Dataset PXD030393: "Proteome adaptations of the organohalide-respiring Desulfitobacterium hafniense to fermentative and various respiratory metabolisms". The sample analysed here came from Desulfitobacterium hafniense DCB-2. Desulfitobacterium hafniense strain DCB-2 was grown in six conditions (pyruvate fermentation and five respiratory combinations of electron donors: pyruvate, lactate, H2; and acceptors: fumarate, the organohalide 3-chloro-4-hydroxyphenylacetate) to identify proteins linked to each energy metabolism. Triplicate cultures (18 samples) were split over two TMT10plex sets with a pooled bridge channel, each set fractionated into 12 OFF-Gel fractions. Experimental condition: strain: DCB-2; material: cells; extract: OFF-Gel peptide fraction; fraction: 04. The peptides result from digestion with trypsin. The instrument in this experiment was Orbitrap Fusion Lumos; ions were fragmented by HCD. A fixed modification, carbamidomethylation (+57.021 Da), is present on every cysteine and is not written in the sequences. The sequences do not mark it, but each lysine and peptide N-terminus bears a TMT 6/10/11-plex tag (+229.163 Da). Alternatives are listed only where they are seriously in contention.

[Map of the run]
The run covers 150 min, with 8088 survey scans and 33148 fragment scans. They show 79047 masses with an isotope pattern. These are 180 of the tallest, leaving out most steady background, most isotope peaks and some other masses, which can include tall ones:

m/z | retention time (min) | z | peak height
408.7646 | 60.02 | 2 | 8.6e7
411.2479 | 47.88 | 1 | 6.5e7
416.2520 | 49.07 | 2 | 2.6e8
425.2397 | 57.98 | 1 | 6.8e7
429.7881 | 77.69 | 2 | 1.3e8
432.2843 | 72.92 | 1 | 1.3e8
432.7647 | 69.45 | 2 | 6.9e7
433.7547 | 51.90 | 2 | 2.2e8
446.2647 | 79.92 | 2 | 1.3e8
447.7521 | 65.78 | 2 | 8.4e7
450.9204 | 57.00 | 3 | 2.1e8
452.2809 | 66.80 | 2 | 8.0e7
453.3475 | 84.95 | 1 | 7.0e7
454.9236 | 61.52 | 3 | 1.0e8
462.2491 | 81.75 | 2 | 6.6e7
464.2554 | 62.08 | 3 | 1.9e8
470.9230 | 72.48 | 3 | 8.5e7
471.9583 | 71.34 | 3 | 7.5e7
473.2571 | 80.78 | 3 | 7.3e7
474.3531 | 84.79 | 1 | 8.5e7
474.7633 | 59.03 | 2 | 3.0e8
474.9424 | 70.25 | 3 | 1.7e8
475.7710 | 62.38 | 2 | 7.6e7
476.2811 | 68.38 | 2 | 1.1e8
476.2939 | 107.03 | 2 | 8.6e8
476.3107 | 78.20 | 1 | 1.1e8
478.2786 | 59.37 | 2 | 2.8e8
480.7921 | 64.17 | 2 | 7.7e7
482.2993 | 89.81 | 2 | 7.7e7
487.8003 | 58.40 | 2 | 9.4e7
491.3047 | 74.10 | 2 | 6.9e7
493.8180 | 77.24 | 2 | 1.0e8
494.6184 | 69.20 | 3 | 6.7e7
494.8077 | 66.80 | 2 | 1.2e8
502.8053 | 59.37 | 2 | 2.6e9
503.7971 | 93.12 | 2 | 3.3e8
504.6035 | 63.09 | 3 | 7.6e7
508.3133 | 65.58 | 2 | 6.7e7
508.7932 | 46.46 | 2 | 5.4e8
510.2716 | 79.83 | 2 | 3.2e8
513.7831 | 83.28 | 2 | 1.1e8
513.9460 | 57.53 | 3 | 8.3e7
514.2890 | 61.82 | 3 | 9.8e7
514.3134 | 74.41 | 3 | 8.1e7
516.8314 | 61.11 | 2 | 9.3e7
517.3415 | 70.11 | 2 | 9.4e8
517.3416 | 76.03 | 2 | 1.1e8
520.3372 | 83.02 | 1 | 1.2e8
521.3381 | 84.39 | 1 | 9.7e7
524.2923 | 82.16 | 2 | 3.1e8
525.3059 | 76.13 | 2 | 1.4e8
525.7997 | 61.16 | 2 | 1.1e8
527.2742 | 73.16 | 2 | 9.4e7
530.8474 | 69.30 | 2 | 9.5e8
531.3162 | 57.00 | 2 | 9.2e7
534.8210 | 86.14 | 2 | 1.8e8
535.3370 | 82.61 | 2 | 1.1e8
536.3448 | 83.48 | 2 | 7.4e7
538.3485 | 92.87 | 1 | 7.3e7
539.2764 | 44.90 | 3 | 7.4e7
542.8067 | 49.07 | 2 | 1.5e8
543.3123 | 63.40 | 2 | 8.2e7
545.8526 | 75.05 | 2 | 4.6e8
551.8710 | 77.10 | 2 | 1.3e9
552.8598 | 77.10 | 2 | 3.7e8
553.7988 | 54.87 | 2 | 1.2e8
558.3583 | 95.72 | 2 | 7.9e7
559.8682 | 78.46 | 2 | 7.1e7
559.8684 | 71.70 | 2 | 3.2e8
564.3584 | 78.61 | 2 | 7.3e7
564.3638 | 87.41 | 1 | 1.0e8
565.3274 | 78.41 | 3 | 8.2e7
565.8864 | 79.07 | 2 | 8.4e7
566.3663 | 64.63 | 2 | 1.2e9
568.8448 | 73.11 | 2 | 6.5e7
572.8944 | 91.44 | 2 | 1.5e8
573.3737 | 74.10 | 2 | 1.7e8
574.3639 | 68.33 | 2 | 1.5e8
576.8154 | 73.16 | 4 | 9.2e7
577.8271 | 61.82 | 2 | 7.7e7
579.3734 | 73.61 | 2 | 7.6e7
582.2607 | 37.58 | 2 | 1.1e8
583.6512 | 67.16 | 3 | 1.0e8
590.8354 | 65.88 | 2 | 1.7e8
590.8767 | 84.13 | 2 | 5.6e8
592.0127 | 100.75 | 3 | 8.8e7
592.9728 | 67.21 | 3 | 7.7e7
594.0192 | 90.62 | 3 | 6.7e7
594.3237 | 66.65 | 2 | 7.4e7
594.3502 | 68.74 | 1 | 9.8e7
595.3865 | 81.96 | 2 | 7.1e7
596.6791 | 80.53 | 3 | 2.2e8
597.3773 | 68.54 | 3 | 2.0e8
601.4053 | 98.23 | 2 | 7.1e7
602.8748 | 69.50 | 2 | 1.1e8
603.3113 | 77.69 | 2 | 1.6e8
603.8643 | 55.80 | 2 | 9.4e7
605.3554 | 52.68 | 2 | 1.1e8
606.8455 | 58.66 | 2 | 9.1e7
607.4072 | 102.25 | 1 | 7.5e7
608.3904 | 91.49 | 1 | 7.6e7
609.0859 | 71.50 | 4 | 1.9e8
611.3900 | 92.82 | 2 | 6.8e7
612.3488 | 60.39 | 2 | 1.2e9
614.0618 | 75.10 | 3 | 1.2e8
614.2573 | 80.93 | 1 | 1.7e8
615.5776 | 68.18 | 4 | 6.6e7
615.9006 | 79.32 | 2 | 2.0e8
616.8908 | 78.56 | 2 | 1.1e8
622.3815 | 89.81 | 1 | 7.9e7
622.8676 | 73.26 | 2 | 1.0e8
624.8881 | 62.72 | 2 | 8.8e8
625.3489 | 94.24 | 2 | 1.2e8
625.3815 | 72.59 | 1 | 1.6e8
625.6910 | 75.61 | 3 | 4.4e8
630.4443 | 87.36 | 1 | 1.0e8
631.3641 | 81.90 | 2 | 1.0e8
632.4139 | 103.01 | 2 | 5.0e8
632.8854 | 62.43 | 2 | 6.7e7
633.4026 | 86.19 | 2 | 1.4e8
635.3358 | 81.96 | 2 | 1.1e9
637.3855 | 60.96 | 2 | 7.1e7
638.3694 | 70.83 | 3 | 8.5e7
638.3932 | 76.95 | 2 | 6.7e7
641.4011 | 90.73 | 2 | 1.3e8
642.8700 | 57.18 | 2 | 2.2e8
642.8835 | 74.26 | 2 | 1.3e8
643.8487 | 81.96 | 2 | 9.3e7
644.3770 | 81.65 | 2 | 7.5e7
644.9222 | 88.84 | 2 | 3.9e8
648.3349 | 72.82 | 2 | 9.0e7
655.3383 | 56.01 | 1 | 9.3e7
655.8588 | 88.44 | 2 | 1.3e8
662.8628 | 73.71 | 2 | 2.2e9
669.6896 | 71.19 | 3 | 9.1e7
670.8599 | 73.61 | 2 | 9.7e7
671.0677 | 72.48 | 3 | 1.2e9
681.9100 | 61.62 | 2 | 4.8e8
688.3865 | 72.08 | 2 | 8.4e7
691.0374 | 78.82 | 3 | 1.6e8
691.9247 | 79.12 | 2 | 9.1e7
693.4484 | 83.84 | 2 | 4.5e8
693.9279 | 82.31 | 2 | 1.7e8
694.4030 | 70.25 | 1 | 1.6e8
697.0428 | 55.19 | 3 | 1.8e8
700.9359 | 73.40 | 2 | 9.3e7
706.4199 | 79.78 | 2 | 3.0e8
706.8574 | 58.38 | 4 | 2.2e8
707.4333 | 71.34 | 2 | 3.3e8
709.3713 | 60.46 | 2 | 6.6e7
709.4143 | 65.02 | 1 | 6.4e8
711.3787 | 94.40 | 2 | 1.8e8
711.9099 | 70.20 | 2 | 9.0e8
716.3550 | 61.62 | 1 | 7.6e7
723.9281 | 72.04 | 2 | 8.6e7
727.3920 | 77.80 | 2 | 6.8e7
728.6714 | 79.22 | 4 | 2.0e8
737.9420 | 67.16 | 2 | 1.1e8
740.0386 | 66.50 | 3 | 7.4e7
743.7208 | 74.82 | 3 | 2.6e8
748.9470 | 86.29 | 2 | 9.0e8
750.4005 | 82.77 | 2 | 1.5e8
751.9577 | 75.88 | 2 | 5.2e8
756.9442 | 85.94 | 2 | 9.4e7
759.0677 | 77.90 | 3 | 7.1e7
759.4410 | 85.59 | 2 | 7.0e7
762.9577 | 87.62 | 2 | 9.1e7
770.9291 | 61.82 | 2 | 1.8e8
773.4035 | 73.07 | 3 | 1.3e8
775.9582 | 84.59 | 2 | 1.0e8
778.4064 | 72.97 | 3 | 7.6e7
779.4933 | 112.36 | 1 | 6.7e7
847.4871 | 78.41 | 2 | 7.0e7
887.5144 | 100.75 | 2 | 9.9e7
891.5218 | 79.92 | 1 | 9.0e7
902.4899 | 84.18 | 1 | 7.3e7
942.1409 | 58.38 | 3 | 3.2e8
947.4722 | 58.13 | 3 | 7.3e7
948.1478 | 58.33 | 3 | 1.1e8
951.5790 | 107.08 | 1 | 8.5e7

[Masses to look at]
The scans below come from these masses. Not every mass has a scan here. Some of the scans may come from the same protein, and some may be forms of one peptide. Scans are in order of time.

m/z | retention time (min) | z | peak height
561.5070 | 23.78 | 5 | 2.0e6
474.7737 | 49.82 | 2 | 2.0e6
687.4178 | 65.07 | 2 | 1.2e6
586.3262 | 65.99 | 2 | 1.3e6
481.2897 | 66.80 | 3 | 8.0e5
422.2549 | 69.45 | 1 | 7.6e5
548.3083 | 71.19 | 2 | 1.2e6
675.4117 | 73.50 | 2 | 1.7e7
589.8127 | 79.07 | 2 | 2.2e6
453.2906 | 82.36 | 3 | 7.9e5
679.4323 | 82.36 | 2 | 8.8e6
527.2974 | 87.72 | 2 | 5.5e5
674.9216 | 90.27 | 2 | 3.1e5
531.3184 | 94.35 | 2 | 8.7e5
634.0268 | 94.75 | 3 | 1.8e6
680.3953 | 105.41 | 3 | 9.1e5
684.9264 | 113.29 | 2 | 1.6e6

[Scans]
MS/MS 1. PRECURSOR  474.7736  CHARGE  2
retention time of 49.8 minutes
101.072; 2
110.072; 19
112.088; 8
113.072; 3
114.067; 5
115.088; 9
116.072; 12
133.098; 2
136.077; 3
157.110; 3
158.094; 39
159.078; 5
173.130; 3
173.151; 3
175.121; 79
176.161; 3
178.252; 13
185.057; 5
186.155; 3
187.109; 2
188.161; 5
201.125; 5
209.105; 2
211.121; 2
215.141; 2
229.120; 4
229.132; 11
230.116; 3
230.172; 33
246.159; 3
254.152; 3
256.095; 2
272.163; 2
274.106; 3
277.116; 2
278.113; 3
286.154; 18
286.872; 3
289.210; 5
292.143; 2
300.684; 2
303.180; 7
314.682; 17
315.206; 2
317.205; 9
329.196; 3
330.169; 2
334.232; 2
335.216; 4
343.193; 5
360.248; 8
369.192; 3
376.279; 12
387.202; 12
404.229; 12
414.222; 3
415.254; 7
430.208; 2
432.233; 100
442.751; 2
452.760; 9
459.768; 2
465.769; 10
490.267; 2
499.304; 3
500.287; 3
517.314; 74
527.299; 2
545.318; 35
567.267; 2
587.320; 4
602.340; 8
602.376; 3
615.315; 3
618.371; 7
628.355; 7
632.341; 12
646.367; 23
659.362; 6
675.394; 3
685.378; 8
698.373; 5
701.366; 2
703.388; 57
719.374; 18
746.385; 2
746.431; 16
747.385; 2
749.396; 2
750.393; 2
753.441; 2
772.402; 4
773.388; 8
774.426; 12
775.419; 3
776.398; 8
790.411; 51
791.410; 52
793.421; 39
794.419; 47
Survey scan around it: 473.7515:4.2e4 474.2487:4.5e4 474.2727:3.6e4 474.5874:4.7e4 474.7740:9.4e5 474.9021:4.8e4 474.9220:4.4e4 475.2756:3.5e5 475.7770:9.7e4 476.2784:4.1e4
Peptide call: SDLTGAR
Confidence in the match: firm
Ion assignments: y_1 = 175.121 | y_2 = 246.159 | y_3 = 303.180 | y_4 = 404.229 | y_5 = 517.314 | y_6 = 632.341 | b_1 = 317.205 | b_2 = 432.233 | b_3 = 545.318 | b_4 = 646.367 | b_5 = 703.388 | b_6 = 774.426 | y_1-H2O = 157.110 | y_1-NH3 = 158.094 | y_2-NH3 = 229.132 | y_3-NH3 = 286.154 | y_4-NH3 = 387.202 | y_5-H2O = 499.304 | y_5-NH3 = 500.287 | y_6-NH3 = 615.315 | b_2-H2O = 414.222 | b_4-H2O = 628.355 | b_5-H2O = 685.378 | a_1 = 289.210 | a_4 = 618.371 | a_5 = 675.394 | a_6 = 746.431 | prec-H2O++ = 465.769 | int. TG = 159.078 | int. DL-CO = 201.125 | int. LT = 215.141 | int. DL = 229.120 | int. TGA = 230.116 | int. LTG-H2O = 254.152 | int. LTG = 272.163 | int. DLT = 330.169 | R-NH3 immonium = 112.088 | tag ion = 230.172

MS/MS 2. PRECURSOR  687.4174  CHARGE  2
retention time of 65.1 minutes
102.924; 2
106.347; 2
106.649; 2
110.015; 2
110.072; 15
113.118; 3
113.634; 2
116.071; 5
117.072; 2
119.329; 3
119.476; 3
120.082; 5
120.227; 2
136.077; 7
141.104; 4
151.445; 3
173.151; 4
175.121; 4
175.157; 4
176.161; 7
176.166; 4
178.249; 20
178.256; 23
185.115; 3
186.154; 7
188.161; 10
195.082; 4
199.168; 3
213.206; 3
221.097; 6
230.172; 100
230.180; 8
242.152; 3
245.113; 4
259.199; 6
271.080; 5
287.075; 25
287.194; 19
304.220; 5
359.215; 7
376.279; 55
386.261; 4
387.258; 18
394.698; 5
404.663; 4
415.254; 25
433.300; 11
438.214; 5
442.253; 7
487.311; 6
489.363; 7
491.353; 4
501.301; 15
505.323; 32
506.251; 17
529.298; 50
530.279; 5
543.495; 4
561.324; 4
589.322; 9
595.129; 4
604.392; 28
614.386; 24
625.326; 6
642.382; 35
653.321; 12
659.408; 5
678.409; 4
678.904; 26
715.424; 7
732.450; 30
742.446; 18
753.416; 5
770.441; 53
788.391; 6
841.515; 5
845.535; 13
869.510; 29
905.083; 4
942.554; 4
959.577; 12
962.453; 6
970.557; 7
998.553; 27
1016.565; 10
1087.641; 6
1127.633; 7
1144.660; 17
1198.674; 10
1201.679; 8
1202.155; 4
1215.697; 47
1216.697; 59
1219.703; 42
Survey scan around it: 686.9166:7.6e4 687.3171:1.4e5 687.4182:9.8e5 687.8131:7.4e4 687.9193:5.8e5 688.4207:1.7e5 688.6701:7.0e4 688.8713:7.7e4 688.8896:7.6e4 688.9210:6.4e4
Peptide call: GQNLQVEK
Confidence in the match: firm
Ion assignments: y_1 = 376.279 | y_2 = 505.323 | y_3 = 604.392 | y_4 = 732.450 | y_5 = 845.535 | y_6 = 959.577 | y_7 = 1087.641 | b_1 = 287.194 | b_2 = 415.254 | b_3 = 529.298 | b_4 = 642.382 | b_5 = 770.441 | b_6 = 869.510 | b_7 = 998.553 | y_2-H2O = 487.311 | y_4-NH3 = 715.424 | y_6-NH3 = 942.554 | b_5-NH3 = 753.416 | a_1 = 259.199 | a_2 = 387.258 | a_3 = 501.301 | a_4 = 614.386 | a_5 = 742.446 | a_6 = 841.515 | a_7 = 970.557 | prec-H2O++ = 678.409 | prec-NH3++ = 678.904 | int. LQ = 242.152 | tag ion = 230.172

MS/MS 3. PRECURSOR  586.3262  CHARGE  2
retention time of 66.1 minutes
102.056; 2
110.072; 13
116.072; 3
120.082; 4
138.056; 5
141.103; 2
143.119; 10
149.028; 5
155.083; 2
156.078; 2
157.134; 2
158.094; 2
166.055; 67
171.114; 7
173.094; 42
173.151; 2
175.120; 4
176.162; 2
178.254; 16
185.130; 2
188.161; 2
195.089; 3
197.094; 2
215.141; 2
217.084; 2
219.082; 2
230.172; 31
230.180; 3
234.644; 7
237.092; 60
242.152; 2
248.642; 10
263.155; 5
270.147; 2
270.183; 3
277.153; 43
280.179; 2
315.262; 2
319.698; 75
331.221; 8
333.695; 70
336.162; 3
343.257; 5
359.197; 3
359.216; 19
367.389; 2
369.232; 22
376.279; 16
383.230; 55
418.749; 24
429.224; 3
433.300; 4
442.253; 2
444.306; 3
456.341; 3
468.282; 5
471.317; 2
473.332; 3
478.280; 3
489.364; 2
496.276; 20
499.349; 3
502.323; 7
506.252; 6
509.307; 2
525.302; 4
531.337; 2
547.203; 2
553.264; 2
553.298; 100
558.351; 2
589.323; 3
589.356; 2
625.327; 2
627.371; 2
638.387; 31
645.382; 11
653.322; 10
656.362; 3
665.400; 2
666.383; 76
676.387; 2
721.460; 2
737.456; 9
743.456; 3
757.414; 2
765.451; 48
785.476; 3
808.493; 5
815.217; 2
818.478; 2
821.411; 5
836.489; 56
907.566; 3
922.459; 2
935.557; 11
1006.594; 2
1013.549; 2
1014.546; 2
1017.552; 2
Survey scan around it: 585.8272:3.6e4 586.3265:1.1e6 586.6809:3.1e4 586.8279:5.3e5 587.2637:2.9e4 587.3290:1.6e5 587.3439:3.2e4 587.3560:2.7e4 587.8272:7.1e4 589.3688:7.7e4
Peptide call: EHGIVAVAM(+15.99)
Confidence in the match: firm
Ion assignments: y_1 = 166.055 | y_2 = 237.092 | y_3 = 336.162 | b_1 = 359.216 | b_2 = 496.276 | b_3 = 553.298 | b_4 = 666.383 | b_4++ = 333.695 | b_5 = 765.451 | b_5++ = 383.230 | b_6 = 836.489 | b_6++ = 418.749 | b_7 = 935.557 | b_7++ = 468.282 | b_8 = 1006.594 | y_2-CH4SO = 173.094 | y_2-H2O = 219.082 | b_6-H2O = 818.478 | a_1 = 331.221 | a_3 = 525.302 | a_4 = 638.387 | a_5 = 737.456 | a_6 = 808.493 | a_7 = 907.566 | int. GI-CO = 143.119 | int. GI = 171.114 | int. HG = 195.089 | int. AVA = 242.152 | int. GIV = 270.183 | E immonium = 102.056 | H immonium = 110.072 | tag ion = 230.172

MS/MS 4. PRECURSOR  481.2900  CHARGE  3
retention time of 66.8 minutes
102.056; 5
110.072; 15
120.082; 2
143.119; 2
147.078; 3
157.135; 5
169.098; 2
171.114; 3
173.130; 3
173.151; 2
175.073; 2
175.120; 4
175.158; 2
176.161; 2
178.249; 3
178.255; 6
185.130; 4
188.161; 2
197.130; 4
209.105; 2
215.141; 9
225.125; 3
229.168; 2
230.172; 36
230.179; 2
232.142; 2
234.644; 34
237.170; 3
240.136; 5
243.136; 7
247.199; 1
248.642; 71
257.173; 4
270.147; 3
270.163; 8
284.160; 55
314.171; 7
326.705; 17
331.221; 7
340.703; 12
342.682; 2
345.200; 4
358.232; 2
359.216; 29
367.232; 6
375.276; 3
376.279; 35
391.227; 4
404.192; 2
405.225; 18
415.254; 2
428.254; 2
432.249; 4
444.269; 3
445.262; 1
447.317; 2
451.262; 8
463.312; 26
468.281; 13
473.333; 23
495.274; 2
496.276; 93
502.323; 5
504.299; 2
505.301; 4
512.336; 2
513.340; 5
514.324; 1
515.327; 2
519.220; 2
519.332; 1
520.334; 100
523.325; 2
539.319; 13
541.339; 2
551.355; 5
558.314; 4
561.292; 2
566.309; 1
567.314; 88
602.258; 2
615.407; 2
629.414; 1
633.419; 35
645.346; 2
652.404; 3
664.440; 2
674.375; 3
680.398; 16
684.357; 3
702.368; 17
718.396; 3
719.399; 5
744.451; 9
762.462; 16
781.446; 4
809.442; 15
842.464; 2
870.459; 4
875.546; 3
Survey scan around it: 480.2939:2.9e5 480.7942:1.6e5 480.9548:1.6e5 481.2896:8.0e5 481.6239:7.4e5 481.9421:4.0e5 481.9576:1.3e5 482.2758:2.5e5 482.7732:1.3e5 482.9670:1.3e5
Peptide call: EHALELGSK
Confidence in the match: firm
Ion assignments: y_1 = 376.279 | y_2 = 463.312 | y_3 = 520.334 | y_4 = 633.419 | y_5 = 762.462 | y_6 = 875.546 | b_1 = 359.216 | b_2 = 496.276 | b_2++ = 248.642 | b_3 = 567.314 | b_3++ = 284.160 | b_4 = 680.398 | b_4++ = 340.703 | b_5 = 809.442 | b_5++ = 405.225 | y_3-H2O = 502.323 | y_4-H2O = 615.407 | y_5-H2O = 744.451 | a_1 = 331.221 | a_2 = 468.281 | a_3 = 539.319 | a_4 = 652.404 | a_5 = 781.446 | int. LG-CO = 143.119 | int. AL-CO = 157.135 | int. LG = 171.114 | int. AL = 185.130 | int. HA = 209.105 | int. LE-CO = 215.141 | int. LE-H2O = 225.125 | int. LE = 243.136 | int. ALE = 314.171 | E immonium = 102.056 | H immonium = 110.072 | tag ion = 230.172

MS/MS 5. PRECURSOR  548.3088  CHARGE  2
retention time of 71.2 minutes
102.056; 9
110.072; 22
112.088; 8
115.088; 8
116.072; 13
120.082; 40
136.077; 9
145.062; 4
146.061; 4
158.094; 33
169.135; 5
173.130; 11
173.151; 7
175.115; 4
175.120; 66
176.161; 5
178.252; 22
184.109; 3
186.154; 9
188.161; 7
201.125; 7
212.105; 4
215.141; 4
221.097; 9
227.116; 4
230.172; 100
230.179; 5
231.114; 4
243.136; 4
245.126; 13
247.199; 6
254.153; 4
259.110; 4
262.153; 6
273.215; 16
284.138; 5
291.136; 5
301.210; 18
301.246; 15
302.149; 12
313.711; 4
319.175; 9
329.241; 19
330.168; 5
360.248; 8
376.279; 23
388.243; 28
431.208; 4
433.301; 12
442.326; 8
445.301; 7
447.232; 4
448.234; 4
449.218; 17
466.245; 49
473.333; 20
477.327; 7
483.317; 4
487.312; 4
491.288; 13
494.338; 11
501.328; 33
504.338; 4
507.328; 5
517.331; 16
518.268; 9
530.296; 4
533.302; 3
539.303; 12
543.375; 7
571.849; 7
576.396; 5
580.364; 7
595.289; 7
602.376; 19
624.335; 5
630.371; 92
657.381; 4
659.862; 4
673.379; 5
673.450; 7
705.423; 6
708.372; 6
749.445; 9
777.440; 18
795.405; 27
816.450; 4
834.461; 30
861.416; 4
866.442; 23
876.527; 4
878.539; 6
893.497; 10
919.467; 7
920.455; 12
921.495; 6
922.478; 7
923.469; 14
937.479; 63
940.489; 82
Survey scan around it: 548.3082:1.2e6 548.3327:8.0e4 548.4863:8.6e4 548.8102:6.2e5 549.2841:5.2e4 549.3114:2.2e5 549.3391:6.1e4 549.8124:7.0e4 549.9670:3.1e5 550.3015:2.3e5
Peptide call: ASLEFGSR
Confidence in the match: firm
Ion assignments: y_1 = 175.120 | y_2 = 262.153 | y_3 = 319.175 | y_4 = 466.245 | y_5 = 595.289 | y_6 = 708.372 | y_7 = 795.405 | b_1 = 301.210 | b_2 = 388.243 | b_3 = 501.328 | b_4 = 630.371 | b_5 = 777.440 | b_6 = 834.461 | b_7 = 921.495 | y_1-NH3 = 158.094 | y_2-NH3 = 245.126 | y_3-NH3 = 302.149 | y_4-H2O = 448.234 | y_4-NH3 = 449.218 | b_3-H2O = 483.317 | b_6-H2O = 816.450 | a_1 = 273.215 | a_2 = 360.248 | a_3 = 473.333 | a_4 = 602.376 | a_5 = 749.445 | a_7 = 893.497 | prec-H2O++ = 539.303 | int. GS = 145.062 | int. SL-CO = 173.130 | int. SL = 201.125 | int. LE-CO = 215.141 | int. LE = 243.136 | int. SLE = 330.168 | E immonium = 102.056 | R-NH3 immonium = 112.088 | F immonium = 120.082 | tag ion = 230.172

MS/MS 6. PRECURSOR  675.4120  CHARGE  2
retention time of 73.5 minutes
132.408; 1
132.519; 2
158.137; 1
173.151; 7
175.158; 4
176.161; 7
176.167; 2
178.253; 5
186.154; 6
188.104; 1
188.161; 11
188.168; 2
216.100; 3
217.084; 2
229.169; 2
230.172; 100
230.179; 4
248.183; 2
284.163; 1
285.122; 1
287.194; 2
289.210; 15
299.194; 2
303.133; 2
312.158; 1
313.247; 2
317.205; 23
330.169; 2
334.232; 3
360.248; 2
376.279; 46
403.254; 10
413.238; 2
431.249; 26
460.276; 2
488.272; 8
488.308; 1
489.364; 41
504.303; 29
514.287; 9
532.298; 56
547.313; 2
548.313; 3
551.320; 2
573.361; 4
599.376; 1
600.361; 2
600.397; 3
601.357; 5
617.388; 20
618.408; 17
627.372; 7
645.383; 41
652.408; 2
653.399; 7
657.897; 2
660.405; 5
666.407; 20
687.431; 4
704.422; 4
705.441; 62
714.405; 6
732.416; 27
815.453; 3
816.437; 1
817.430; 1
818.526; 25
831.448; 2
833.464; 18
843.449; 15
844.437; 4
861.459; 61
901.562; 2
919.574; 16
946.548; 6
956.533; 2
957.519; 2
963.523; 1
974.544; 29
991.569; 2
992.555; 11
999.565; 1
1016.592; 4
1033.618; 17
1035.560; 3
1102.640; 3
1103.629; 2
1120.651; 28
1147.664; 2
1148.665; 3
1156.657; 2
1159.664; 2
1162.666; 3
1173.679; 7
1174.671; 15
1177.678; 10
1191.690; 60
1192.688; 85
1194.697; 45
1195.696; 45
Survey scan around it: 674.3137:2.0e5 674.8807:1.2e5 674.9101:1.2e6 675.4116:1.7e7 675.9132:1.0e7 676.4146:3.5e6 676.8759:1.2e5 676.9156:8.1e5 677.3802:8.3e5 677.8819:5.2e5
Peptide call: SNTISELK
Confidence in the match: firm
Ion assignments: y_1 = 376.279 | y_2 = 489.364 | y_3 = 618.408 | y_4 = 705.441 | y_5 = 818.526 | y_6 = 919.574 | y_7 = 1033.618 | b_1 = 317.205 | b_2 = 431.249 | b_3 = 532.298 | b_4 = 645.383 | b_5 = 732.416 | b_6 = 861.459 | b_7 = 974.544 | y_3-H2O = 600.397 | y_4-H2O = 687.431 | y_6-H2O = 901.562 | y_7-NH3 = 1016.592 | b_2-H2O = 413.238 | b_3-H2O = 514.287 | b_4-H2O = 627.372 | b_5-H2O = 714.405 | b_6-H2O = 843.449 | b_6-NH3 = 844.437 | b_7-H2O = 956.533 | b_7-NH3 = 957.519 | a_1 = 289.210 | a_2 = 403.254 | a_3 = 504.303 | a_4 = 617.388 | a_5 = 704.422 | a_6 = 833.464 | a_7 = 946.548 | prec-H2O++ = 666.407 | int. NT-CO = 188.104 | int. NT = 216.100 | int. SE = 217.084 | int. ISE-H2O = 312.158 | int. ISE = 330.169 | tag ion = 230.172

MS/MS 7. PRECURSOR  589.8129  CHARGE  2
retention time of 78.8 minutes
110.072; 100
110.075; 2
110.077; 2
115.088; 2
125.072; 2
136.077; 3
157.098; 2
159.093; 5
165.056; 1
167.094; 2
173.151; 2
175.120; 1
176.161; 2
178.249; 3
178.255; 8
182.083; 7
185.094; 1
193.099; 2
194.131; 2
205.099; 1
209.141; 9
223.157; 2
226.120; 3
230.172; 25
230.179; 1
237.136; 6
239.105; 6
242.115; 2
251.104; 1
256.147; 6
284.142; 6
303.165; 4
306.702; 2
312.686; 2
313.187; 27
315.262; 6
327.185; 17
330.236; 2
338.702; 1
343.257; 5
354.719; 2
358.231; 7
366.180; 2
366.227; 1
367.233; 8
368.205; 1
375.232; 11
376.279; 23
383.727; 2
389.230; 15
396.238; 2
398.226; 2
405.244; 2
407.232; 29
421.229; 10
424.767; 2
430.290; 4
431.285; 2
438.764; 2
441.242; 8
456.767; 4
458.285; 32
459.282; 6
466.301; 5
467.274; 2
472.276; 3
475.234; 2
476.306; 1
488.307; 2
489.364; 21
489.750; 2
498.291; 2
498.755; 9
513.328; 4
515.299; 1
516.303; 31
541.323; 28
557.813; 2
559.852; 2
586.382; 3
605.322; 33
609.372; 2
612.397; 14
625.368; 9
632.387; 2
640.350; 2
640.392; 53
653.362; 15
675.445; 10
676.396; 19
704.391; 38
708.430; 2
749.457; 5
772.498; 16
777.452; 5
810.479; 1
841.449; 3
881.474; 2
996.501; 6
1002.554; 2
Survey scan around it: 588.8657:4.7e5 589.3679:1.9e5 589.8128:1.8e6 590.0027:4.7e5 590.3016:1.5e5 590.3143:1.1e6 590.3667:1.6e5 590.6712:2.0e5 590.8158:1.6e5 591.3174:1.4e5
Peptide call: IDM(+15.99)VHVGY
Confidence in the match: firm
Ion assignments: y_1 = 182.083 | y_2 = 239.105 | y_4 = 475.234 | b_1 = 343.257 | b_2 = 458.285 | b_3 = 605.322 | b_4 = 704.391 | b_5 = 841.449 | b_5++ = 421.229 | b_3-CH4SO = 541.323 | b_4-CH4SO = 640.392 | b_5-CH4SO = 777.452 | a_1 = 315.262 | a_2 = 430.290 | a_4 = 676.396 | prec-CH4SO++ = 557.813 | H immonium = 110.072 | Y immonium = 136.077 | tag ion = 230.172

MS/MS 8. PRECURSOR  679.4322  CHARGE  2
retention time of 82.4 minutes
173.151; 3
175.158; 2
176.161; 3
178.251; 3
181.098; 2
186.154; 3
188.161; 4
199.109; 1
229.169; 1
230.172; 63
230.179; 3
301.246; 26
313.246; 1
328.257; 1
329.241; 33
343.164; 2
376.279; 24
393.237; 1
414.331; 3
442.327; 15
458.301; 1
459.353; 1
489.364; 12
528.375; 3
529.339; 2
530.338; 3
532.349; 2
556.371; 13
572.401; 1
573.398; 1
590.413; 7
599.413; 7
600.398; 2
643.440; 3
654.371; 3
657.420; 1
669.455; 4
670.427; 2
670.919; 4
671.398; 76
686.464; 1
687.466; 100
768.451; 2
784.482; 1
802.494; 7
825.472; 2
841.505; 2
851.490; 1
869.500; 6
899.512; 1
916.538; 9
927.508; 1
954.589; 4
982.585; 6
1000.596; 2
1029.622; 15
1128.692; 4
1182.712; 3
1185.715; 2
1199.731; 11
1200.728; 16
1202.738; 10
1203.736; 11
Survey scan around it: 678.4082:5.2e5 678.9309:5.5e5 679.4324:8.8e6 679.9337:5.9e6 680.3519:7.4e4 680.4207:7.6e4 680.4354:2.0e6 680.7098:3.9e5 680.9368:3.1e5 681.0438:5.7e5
Peptide call: VLNDPTLK
Confidence in the match: firm
Ion assignments: y_1 = 376.279 | y_2 = 489.364 | y_3 = 590.413 | y_4 = 687.466 | y_5 = 802.494 | y_6 = 916.538 | y_7 = 1029.622 | b_1 = 329.241 | b_2 = 442.327 | b_3 = 556.371 | b_4 = 671.398 | b_5 = 768.451 | b_6 = 869.500 | b_7 = 982.585 | y_3-H2O = 572.401 | y_4-H2O = 669.455 | y_5-H2O = 784.482 | y_5-NH3++ = 393.237 | y_6-NH3 = 899.512 | b_4-NH3 = 654.371 | b_6-H2O = 851.490 | a_1 = 301.246 | a_2 = 414.331 | a_3 = 528.375 | a_6 = 841.505 | a_7 = 954.589 | prec-H2O++ = 670.427 | prec-NH3++ = 670.919 | int. PT-H2O = 181.098 | int. PT = 199.109 | int. LND = 343.164 | tag ion = 230.172

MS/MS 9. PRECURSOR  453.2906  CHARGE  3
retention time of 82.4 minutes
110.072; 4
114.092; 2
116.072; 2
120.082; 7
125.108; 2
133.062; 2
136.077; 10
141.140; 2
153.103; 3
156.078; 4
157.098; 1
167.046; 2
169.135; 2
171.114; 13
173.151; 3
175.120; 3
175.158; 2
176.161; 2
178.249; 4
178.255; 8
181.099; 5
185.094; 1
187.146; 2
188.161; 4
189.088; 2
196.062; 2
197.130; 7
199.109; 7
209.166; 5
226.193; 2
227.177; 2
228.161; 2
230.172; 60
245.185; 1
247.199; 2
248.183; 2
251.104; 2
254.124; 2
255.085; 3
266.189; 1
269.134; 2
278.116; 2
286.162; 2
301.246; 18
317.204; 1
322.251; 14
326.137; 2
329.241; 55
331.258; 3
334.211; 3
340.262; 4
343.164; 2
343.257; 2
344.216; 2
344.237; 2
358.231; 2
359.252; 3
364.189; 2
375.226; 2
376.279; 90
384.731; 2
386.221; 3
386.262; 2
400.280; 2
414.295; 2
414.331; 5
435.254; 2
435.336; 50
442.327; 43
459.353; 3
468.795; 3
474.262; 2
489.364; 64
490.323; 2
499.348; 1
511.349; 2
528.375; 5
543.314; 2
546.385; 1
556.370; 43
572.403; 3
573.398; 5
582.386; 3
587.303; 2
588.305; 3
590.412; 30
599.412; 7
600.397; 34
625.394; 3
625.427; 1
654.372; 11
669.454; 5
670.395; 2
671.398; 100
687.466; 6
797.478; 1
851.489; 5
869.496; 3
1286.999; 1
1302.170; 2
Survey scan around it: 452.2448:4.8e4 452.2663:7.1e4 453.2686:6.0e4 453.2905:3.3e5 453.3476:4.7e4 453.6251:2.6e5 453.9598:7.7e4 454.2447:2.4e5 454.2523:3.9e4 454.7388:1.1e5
Same neutral mass as scan 8, at another charge and at about the same time. Recurring here: scan 8's b_2, b_3, b_4, b_6, y_1, y_2, y_3 and y_4.
Peptide call: VLNDPTLK
Confidence in the match: firm
Ion assignments: y_1 = 376.279 | y_2 = 489.364 | y_2++ = 245.185 | y_3 = 590.412 | y_4 = 687.466 | y_4++ = 344.237 | b_1 = 329.241 | b_2 = 442.327 | b_3 = 556.370 | b_4 = 671.398 | b_6 = 869.496 | y_1-NH3 = 359.252 | y_3-H2O = 572.403 | y_4-H2O = 669.454 | b_4-NH3 = 654.372 | b_6-H2O = 851.489 | a_1 = 301.246 | a_2 = 414.331 | a_3 = 528.375 | int. PT-CO = 171.114 | int. PT-H2O = 181.099 | int. PT = 199.109 | int. LND = 343.164 | tag ion = 230.172

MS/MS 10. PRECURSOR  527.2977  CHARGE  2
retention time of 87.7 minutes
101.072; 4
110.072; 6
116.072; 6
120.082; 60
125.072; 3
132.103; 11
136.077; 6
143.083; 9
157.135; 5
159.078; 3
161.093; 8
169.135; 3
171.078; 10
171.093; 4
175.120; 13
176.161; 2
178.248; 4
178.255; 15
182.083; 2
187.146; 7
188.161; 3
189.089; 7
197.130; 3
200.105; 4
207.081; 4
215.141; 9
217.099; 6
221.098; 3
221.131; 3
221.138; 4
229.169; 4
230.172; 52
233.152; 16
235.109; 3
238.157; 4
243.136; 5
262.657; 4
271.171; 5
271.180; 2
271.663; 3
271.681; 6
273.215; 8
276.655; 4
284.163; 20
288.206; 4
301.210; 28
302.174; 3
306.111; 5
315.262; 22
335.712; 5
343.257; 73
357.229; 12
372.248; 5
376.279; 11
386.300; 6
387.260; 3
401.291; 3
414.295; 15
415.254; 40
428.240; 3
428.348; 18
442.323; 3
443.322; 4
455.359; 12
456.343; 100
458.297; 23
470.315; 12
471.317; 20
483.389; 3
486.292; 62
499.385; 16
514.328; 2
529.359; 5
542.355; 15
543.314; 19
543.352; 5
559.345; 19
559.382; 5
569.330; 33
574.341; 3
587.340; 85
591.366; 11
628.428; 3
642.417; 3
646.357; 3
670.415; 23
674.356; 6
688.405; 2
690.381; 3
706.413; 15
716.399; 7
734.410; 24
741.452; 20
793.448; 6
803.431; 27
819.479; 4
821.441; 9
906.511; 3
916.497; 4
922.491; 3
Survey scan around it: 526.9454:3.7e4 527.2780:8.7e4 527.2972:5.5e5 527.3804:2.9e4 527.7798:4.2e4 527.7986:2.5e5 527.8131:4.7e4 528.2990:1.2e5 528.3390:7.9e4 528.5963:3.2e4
Peptide call: ANATFSTL
Confidence in the match: firm
Ion assignments: y_1 = 132.103 | y_2 = 233.152 | b_1 = 301.210 | b_2 = 415.254 | b_3 = 486.292 | b_4 = 587.340 | b_5 = 734.410 | b_6 = 821.441 | b_7 = 922.491 | y_2-H2O = 215.141 | y_3-H2O = 302.174 | b_4-H2O = 569.330 | b_5-H2O = 716.399 | b_6-H2O = 803.431 | a_1 = 273.215 | a_2 = 387.260 | a_3 = 458.297 | a_4 = 559.345 | a_5 = 706.413 | a_6 = 793.448 | F immonium = 120.082 | tag ion = 230.172

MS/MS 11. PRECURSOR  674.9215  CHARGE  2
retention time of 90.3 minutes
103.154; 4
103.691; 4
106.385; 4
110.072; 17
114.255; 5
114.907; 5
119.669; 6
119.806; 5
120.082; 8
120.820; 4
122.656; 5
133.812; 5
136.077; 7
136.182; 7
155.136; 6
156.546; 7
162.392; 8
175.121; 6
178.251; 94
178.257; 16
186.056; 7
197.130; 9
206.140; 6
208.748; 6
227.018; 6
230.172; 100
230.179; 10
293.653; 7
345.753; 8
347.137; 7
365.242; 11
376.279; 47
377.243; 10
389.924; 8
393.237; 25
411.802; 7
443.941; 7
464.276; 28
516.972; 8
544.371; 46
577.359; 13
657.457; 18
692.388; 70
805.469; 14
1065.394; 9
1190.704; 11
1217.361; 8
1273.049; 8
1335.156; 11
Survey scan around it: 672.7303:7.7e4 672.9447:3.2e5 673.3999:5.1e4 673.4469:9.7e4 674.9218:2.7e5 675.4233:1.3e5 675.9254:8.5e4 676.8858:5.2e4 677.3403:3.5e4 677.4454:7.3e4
Peptide call: YALDLPAK
Confidence in the match: firm
Ion assignments: y_1 = 376.279 | y_3 = 544.371 | y_4 = 657.457 | b_1 = 393.237 | b_2 = 464.276 | b_3 = 577.359 | b_4 = 692.388 | b_5 = 805.469 | a_1 = 365.242 | Y immonium = 136.077 | tag ion = 230.172

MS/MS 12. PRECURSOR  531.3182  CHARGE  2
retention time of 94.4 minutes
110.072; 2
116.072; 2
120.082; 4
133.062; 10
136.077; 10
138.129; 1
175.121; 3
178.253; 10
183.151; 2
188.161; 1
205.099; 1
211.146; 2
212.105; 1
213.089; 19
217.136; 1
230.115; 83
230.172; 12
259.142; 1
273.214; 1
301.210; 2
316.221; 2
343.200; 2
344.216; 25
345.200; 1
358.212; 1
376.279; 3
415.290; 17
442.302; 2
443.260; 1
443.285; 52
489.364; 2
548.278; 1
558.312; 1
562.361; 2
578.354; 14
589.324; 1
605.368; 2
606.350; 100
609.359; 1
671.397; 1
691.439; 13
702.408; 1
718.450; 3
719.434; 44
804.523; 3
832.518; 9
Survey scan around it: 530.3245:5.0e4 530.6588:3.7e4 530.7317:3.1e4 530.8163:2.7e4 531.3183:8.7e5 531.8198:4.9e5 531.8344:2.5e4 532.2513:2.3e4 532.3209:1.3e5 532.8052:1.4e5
Peptide call: NVYILPN
Confidence in the match: firm
Ion assignments: y_1 = 133.062 | y_2 = 230.115 | y_3 = 343.200 | b_1 = 344.216 | b_2 = 443.285 | b_3 = 606.350 | b_4 = 719.434 | b_5 = 832.518 | y_2-H2O = 212.105 | y_2-NH3 = 213.089 | b_3-NH3 = 589.324 | b_4-NH3 = 702.408 | a_1 = 316.221 | a_2 = 415.290 | a_3 = 578.354 | a_4 = 691.439 | a_5 = 804.523 | int. LP-CO = 183.151 | int. LP = 211.146 | Y immonium = 136.077 | tag ion = 230.172

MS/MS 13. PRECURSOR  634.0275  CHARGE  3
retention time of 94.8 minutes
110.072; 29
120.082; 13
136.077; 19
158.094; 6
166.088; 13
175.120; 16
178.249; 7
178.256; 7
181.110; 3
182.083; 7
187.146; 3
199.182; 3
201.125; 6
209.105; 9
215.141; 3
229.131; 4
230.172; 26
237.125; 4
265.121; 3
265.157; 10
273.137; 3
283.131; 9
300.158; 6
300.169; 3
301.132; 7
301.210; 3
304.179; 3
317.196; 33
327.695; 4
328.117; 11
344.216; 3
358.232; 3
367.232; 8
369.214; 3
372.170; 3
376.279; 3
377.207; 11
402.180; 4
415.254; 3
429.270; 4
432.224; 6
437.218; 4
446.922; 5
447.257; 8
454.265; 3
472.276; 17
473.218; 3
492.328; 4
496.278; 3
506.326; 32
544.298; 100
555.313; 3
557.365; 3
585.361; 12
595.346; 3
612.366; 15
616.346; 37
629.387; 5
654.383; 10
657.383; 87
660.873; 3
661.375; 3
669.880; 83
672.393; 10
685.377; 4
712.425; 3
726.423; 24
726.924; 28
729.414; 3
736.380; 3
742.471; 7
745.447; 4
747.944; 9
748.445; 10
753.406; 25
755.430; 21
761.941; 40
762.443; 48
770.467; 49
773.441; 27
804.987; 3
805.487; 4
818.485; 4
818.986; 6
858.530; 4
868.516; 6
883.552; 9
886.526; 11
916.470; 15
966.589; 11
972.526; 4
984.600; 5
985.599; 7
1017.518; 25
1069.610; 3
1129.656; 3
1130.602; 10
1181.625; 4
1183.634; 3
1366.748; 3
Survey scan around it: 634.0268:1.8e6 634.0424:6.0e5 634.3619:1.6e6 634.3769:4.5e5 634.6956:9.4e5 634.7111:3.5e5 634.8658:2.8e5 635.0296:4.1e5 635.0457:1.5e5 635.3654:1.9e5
Peptide call: AGADLIITYHALDAAR
Confidence in the match: firm
Ion assignments: y_1 = 175.120 | y_3 = 317.196 | y_4 = 432.224 | y_6 = 616.346 | y_7 = 753.406 | y_7++ = 377.207 | y_8 = 916.470 | y_9 = 1017.518 | y_10 = 1130.602 | b_1 = 301.210 | b_2 = 358.232 | b_3 = 429.270 | b_4 = 544.298 | b_5 = 657.383 | b_6 = 770.467 | b_7 = 883.552 | b_8 = 984.600 | y_1-NH3 = 158.094 | y_2-NH3 = 229.131 | y_3-NH3 = 300.169 | y_7-NH3 = 736.380 | y_12-H2O++ = 669.880 | b_8-H2O = 966.589 | b_9-H2O = 1129.656 | a_5 = 629.387 | a_6 = 742.471 | int. HA-CO = 181.110 | int. IT-CO = 187.146 | int. HA = 209.105 | int. IT = 215.141 | int. TY-CO = 237.125 | int. TY = 265.121 | int. YH-CO = 273.137 | int. ADL = 300.158 | int. YH = 301.132 | int. YHA = 372.170 | int. TYH = 402.180 | int. HALD = 437.218 | int. TYHA = 473.218 | H immonium = 110.072 | Y immonium = 136.077 | tag ion = 230.172

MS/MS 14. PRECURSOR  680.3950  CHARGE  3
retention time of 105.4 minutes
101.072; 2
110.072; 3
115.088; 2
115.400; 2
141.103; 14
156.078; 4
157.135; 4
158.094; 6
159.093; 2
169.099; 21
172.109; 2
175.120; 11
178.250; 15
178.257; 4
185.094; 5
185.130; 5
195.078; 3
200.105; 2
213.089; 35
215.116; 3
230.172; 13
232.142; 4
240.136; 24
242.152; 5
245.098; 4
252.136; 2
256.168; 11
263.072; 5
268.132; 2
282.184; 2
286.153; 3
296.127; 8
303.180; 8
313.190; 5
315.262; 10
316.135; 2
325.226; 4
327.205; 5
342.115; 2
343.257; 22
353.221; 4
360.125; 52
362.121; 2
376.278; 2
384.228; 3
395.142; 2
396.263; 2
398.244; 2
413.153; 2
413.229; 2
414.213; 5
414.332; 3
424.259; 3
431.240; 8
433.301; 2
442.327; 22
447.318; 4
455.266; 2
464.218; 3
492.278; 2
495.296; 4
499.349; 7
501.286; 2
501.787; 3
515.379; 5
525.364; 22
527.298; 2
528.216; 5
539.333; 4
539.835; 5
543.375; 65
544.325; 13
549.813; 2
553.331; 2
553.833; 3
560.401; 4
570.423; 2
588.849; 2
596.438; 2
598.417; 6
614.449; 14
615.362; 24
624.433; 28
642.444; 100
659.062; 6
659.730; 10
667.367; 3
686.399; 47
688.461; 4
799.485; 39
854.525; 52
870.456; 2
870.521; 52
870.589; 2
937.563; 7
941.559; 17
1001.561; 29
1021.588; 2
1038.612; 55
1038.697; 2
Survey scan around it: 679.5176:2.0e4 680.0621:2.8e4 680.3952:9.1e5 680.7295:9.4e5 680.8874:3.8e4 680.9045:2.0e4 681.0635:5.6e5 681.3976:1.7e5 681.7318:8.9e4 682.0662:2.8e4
Peptide call: IVTVPDM(+15.99)PAALAALQAGR
Confidence in the match: firm
Ion assignments: y_1 = 175.120 | y_2 = 232.142 | y_3 = 303.180 | y_4 = 431.240 | y_5 = 544.325 | y_6 = 615.362 | y_7 = 686.399 | y_8 = 799.485 | y_9 = 870.521 | y_10 = 941.559 | y_11 = 1038.612 | b_1 = 343.257 | b_2 = 442.327 | b_3 = 543.375 | b_4 = 642.444 | b_6 = 854.525 | b_7 = 1001.561 | y_1-NH3 = 158.094 | y_2-NH3 = 215.116 | y_3-NH3 = 286.153 | y_4-H2O = 413.229 | y_4-NH3 = 414.213 | y_5-NH3 = 527.298 | y_11-NH3 = 1021.588 | b_3-H2O = 525.364 | b_4-H2O = 624.433 | b_7-CH4SO = 937.563 | a_1 = 315.262 | a_2 = 414.332 | a_3 = 515.379 | a_4 = 614.449 | prec-CH4SO+++ = 659.062 | int. PA-CO = 141.103 | int. AL-CO = 157.135 | int. PA = 169.099 | int. QA-CO = 172.109 | int. PD-CO = 185.094 | int. AL = 185.130 | int. QA = 200.105 | int. PD = 213.089 | int. PAA = 240.136 | int. LQ = 242.152 | int. M(+15.99)P = 245.098 | int. AAL = 256.168 | int. DM(+15.99) = 263.072 | int. ALQ = 313.190 | int. M(+15.99)PA = 316.135 | int. AALA = 327.205 | int. PAAL = 353.221 | int. PDM(+15.99) = 360.125 | int. AALQ = 384.228 | int. PAALA = 424.259 | int. PAALAA = 495.296 | int. PDM(+15.99)PA = 528.216 | Q immonium = 101.072 | tag ion = 230.172

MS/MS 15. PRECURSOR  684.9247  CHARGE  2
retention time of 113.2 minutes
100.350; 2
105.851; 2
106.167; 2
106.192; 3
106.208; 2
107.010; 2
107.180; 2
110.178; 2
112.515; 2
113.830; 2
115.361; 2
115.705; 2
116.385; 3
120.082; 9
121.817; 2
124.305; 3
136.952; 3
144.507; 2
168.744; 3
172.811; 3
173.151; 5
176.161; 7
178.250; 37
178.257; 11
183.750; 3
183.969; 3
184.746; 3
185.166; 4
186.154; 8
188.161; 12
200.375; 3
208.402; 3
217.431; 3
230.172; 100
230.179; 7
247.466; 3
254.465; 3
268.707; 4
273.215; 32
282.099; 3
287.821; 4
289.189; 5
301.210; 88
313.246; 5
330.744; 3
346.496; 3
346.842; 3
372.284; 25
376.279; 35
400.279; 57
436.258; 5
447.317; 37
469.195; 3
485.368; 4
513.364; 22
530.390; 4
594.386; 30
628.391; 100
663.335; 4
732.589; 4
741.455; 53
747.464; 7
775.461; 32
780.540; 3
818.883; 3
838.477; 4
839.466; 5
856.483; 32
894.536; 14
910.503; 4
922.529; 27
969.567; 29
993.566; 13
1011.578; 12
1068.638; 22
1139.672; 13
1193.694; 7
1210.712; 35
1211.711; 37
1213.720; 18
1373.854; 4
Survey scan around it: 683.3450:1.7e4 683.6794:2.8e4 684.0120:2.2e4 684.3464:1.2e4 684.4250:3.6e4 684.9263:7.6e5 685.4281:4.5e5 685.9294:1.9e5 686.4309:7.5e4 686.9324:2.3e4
Peptide call: AVLDFFAK
Confidence in the match: firm
Ion assignments: y_1 = 376.279 | y_2 = 447.317 | y_3 = 594.386 | y_4 = 741.455 | y_5 = 856.483 | y_6 = 969.567 | y_7 = 1068.638 | b_1 = 301.210 | b_2 = 400.279 | b_3 = 513.364 | b_4 = 628.391 | b_5 = 775.461 | b_6 = 922.529 | b_7 = 993.566 | y_5-H2O = 838.477 | a_1 = 273.215 | a_2 = 372.284 | a_3 = 485.368 | a_5 = 747.464 | a_6 = 894.536 | F immonium = 120.082 | tag ion = 230.172

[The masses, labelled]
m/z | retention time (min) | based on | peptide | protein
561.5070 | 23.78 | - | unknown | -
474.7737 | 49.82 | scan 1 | SDLTGAR | RNA methyltransferase, TrmH family, group 3 (B8G1U5)
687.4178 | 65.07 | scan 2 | GQNLQVEK | Dak phosphatase (B8FS65)
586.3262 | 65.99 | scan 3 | EHGIVAVAM(+15.99) | Dak phosphatase (B8FS65)
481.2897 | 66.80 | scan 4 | EHALELGSK | leuA
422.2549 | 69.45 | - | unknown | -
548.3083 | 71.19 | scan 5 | ASLEFGSR | ABC transporter related (B8FWQ4)
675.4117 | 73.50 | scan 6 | SNTISELK | FAD linked oxidase domain protein (B8FVI6)
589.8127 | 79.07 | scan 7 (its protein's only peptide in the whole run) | IDM(+15.99)VHVGY | GCN5-related N-acetyltransferase (B8G1A1) (rests on one peptide)
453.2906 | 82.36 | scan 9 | VLNDPTLK | Delta-aminolevulinic acid dehydratase (B8G2L9)
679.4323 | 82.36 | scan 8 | VLNDPTLK | Delta-aminolevulinic acid dehydratase (B8G2L9)
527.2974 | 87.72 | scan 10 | ANATFSTL | FAD linked oxidase domain protein (B8FVI6)
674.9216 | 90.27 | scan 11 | YALDLPAK | leuA
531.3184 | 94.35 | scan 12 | NVYILPN | Dak phosphatase (B8FS65)
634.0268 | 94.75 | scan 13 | AGADLIITYHALDAAR | Delta-aminolevulinic acid dehydratase (B8G2L9)
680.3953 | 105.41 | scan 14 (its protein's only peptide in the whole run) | IVTVPDM(+15.99)PAALAALQAGR | Ectoine/hydroxyectoine ABC transporter solute-binding protein (B8FW24) (rests on one peptide)
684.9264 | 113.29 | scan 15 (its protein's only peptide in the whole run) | AVLDFFAK | MarR family transcriptional regulator (B8FRC8) (rests on one peptide)

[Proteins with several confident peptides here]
- Scans 2, 3 and 12: 3 peptides of Dak phosphatase (Dhaf_3837, B8FS65). These scans cover residues 248-255, 343-351 and 392-398 of its 560 residues.
- Scans 4 and 11: 2 peptides of 2-isopropylmalate synthase (leuA, Q24PE3). These scans cover residues 396-403 and 501-509 of its 557 residues.
- Scans 6 and 10: 2 peptides of FAD linked oxidase domain protein (Dhaf_4383, B8FVI6). These scans cover residues 2-9 and 222-229 of its 430 residues.
- Scans 8, 9 and 13: 2 peptides of Delta-aminolevulinic acid dehydratase (Dhaf_3351, B8G2L9). These scans cover residues 137-144 and 304-319 of its 326 residues.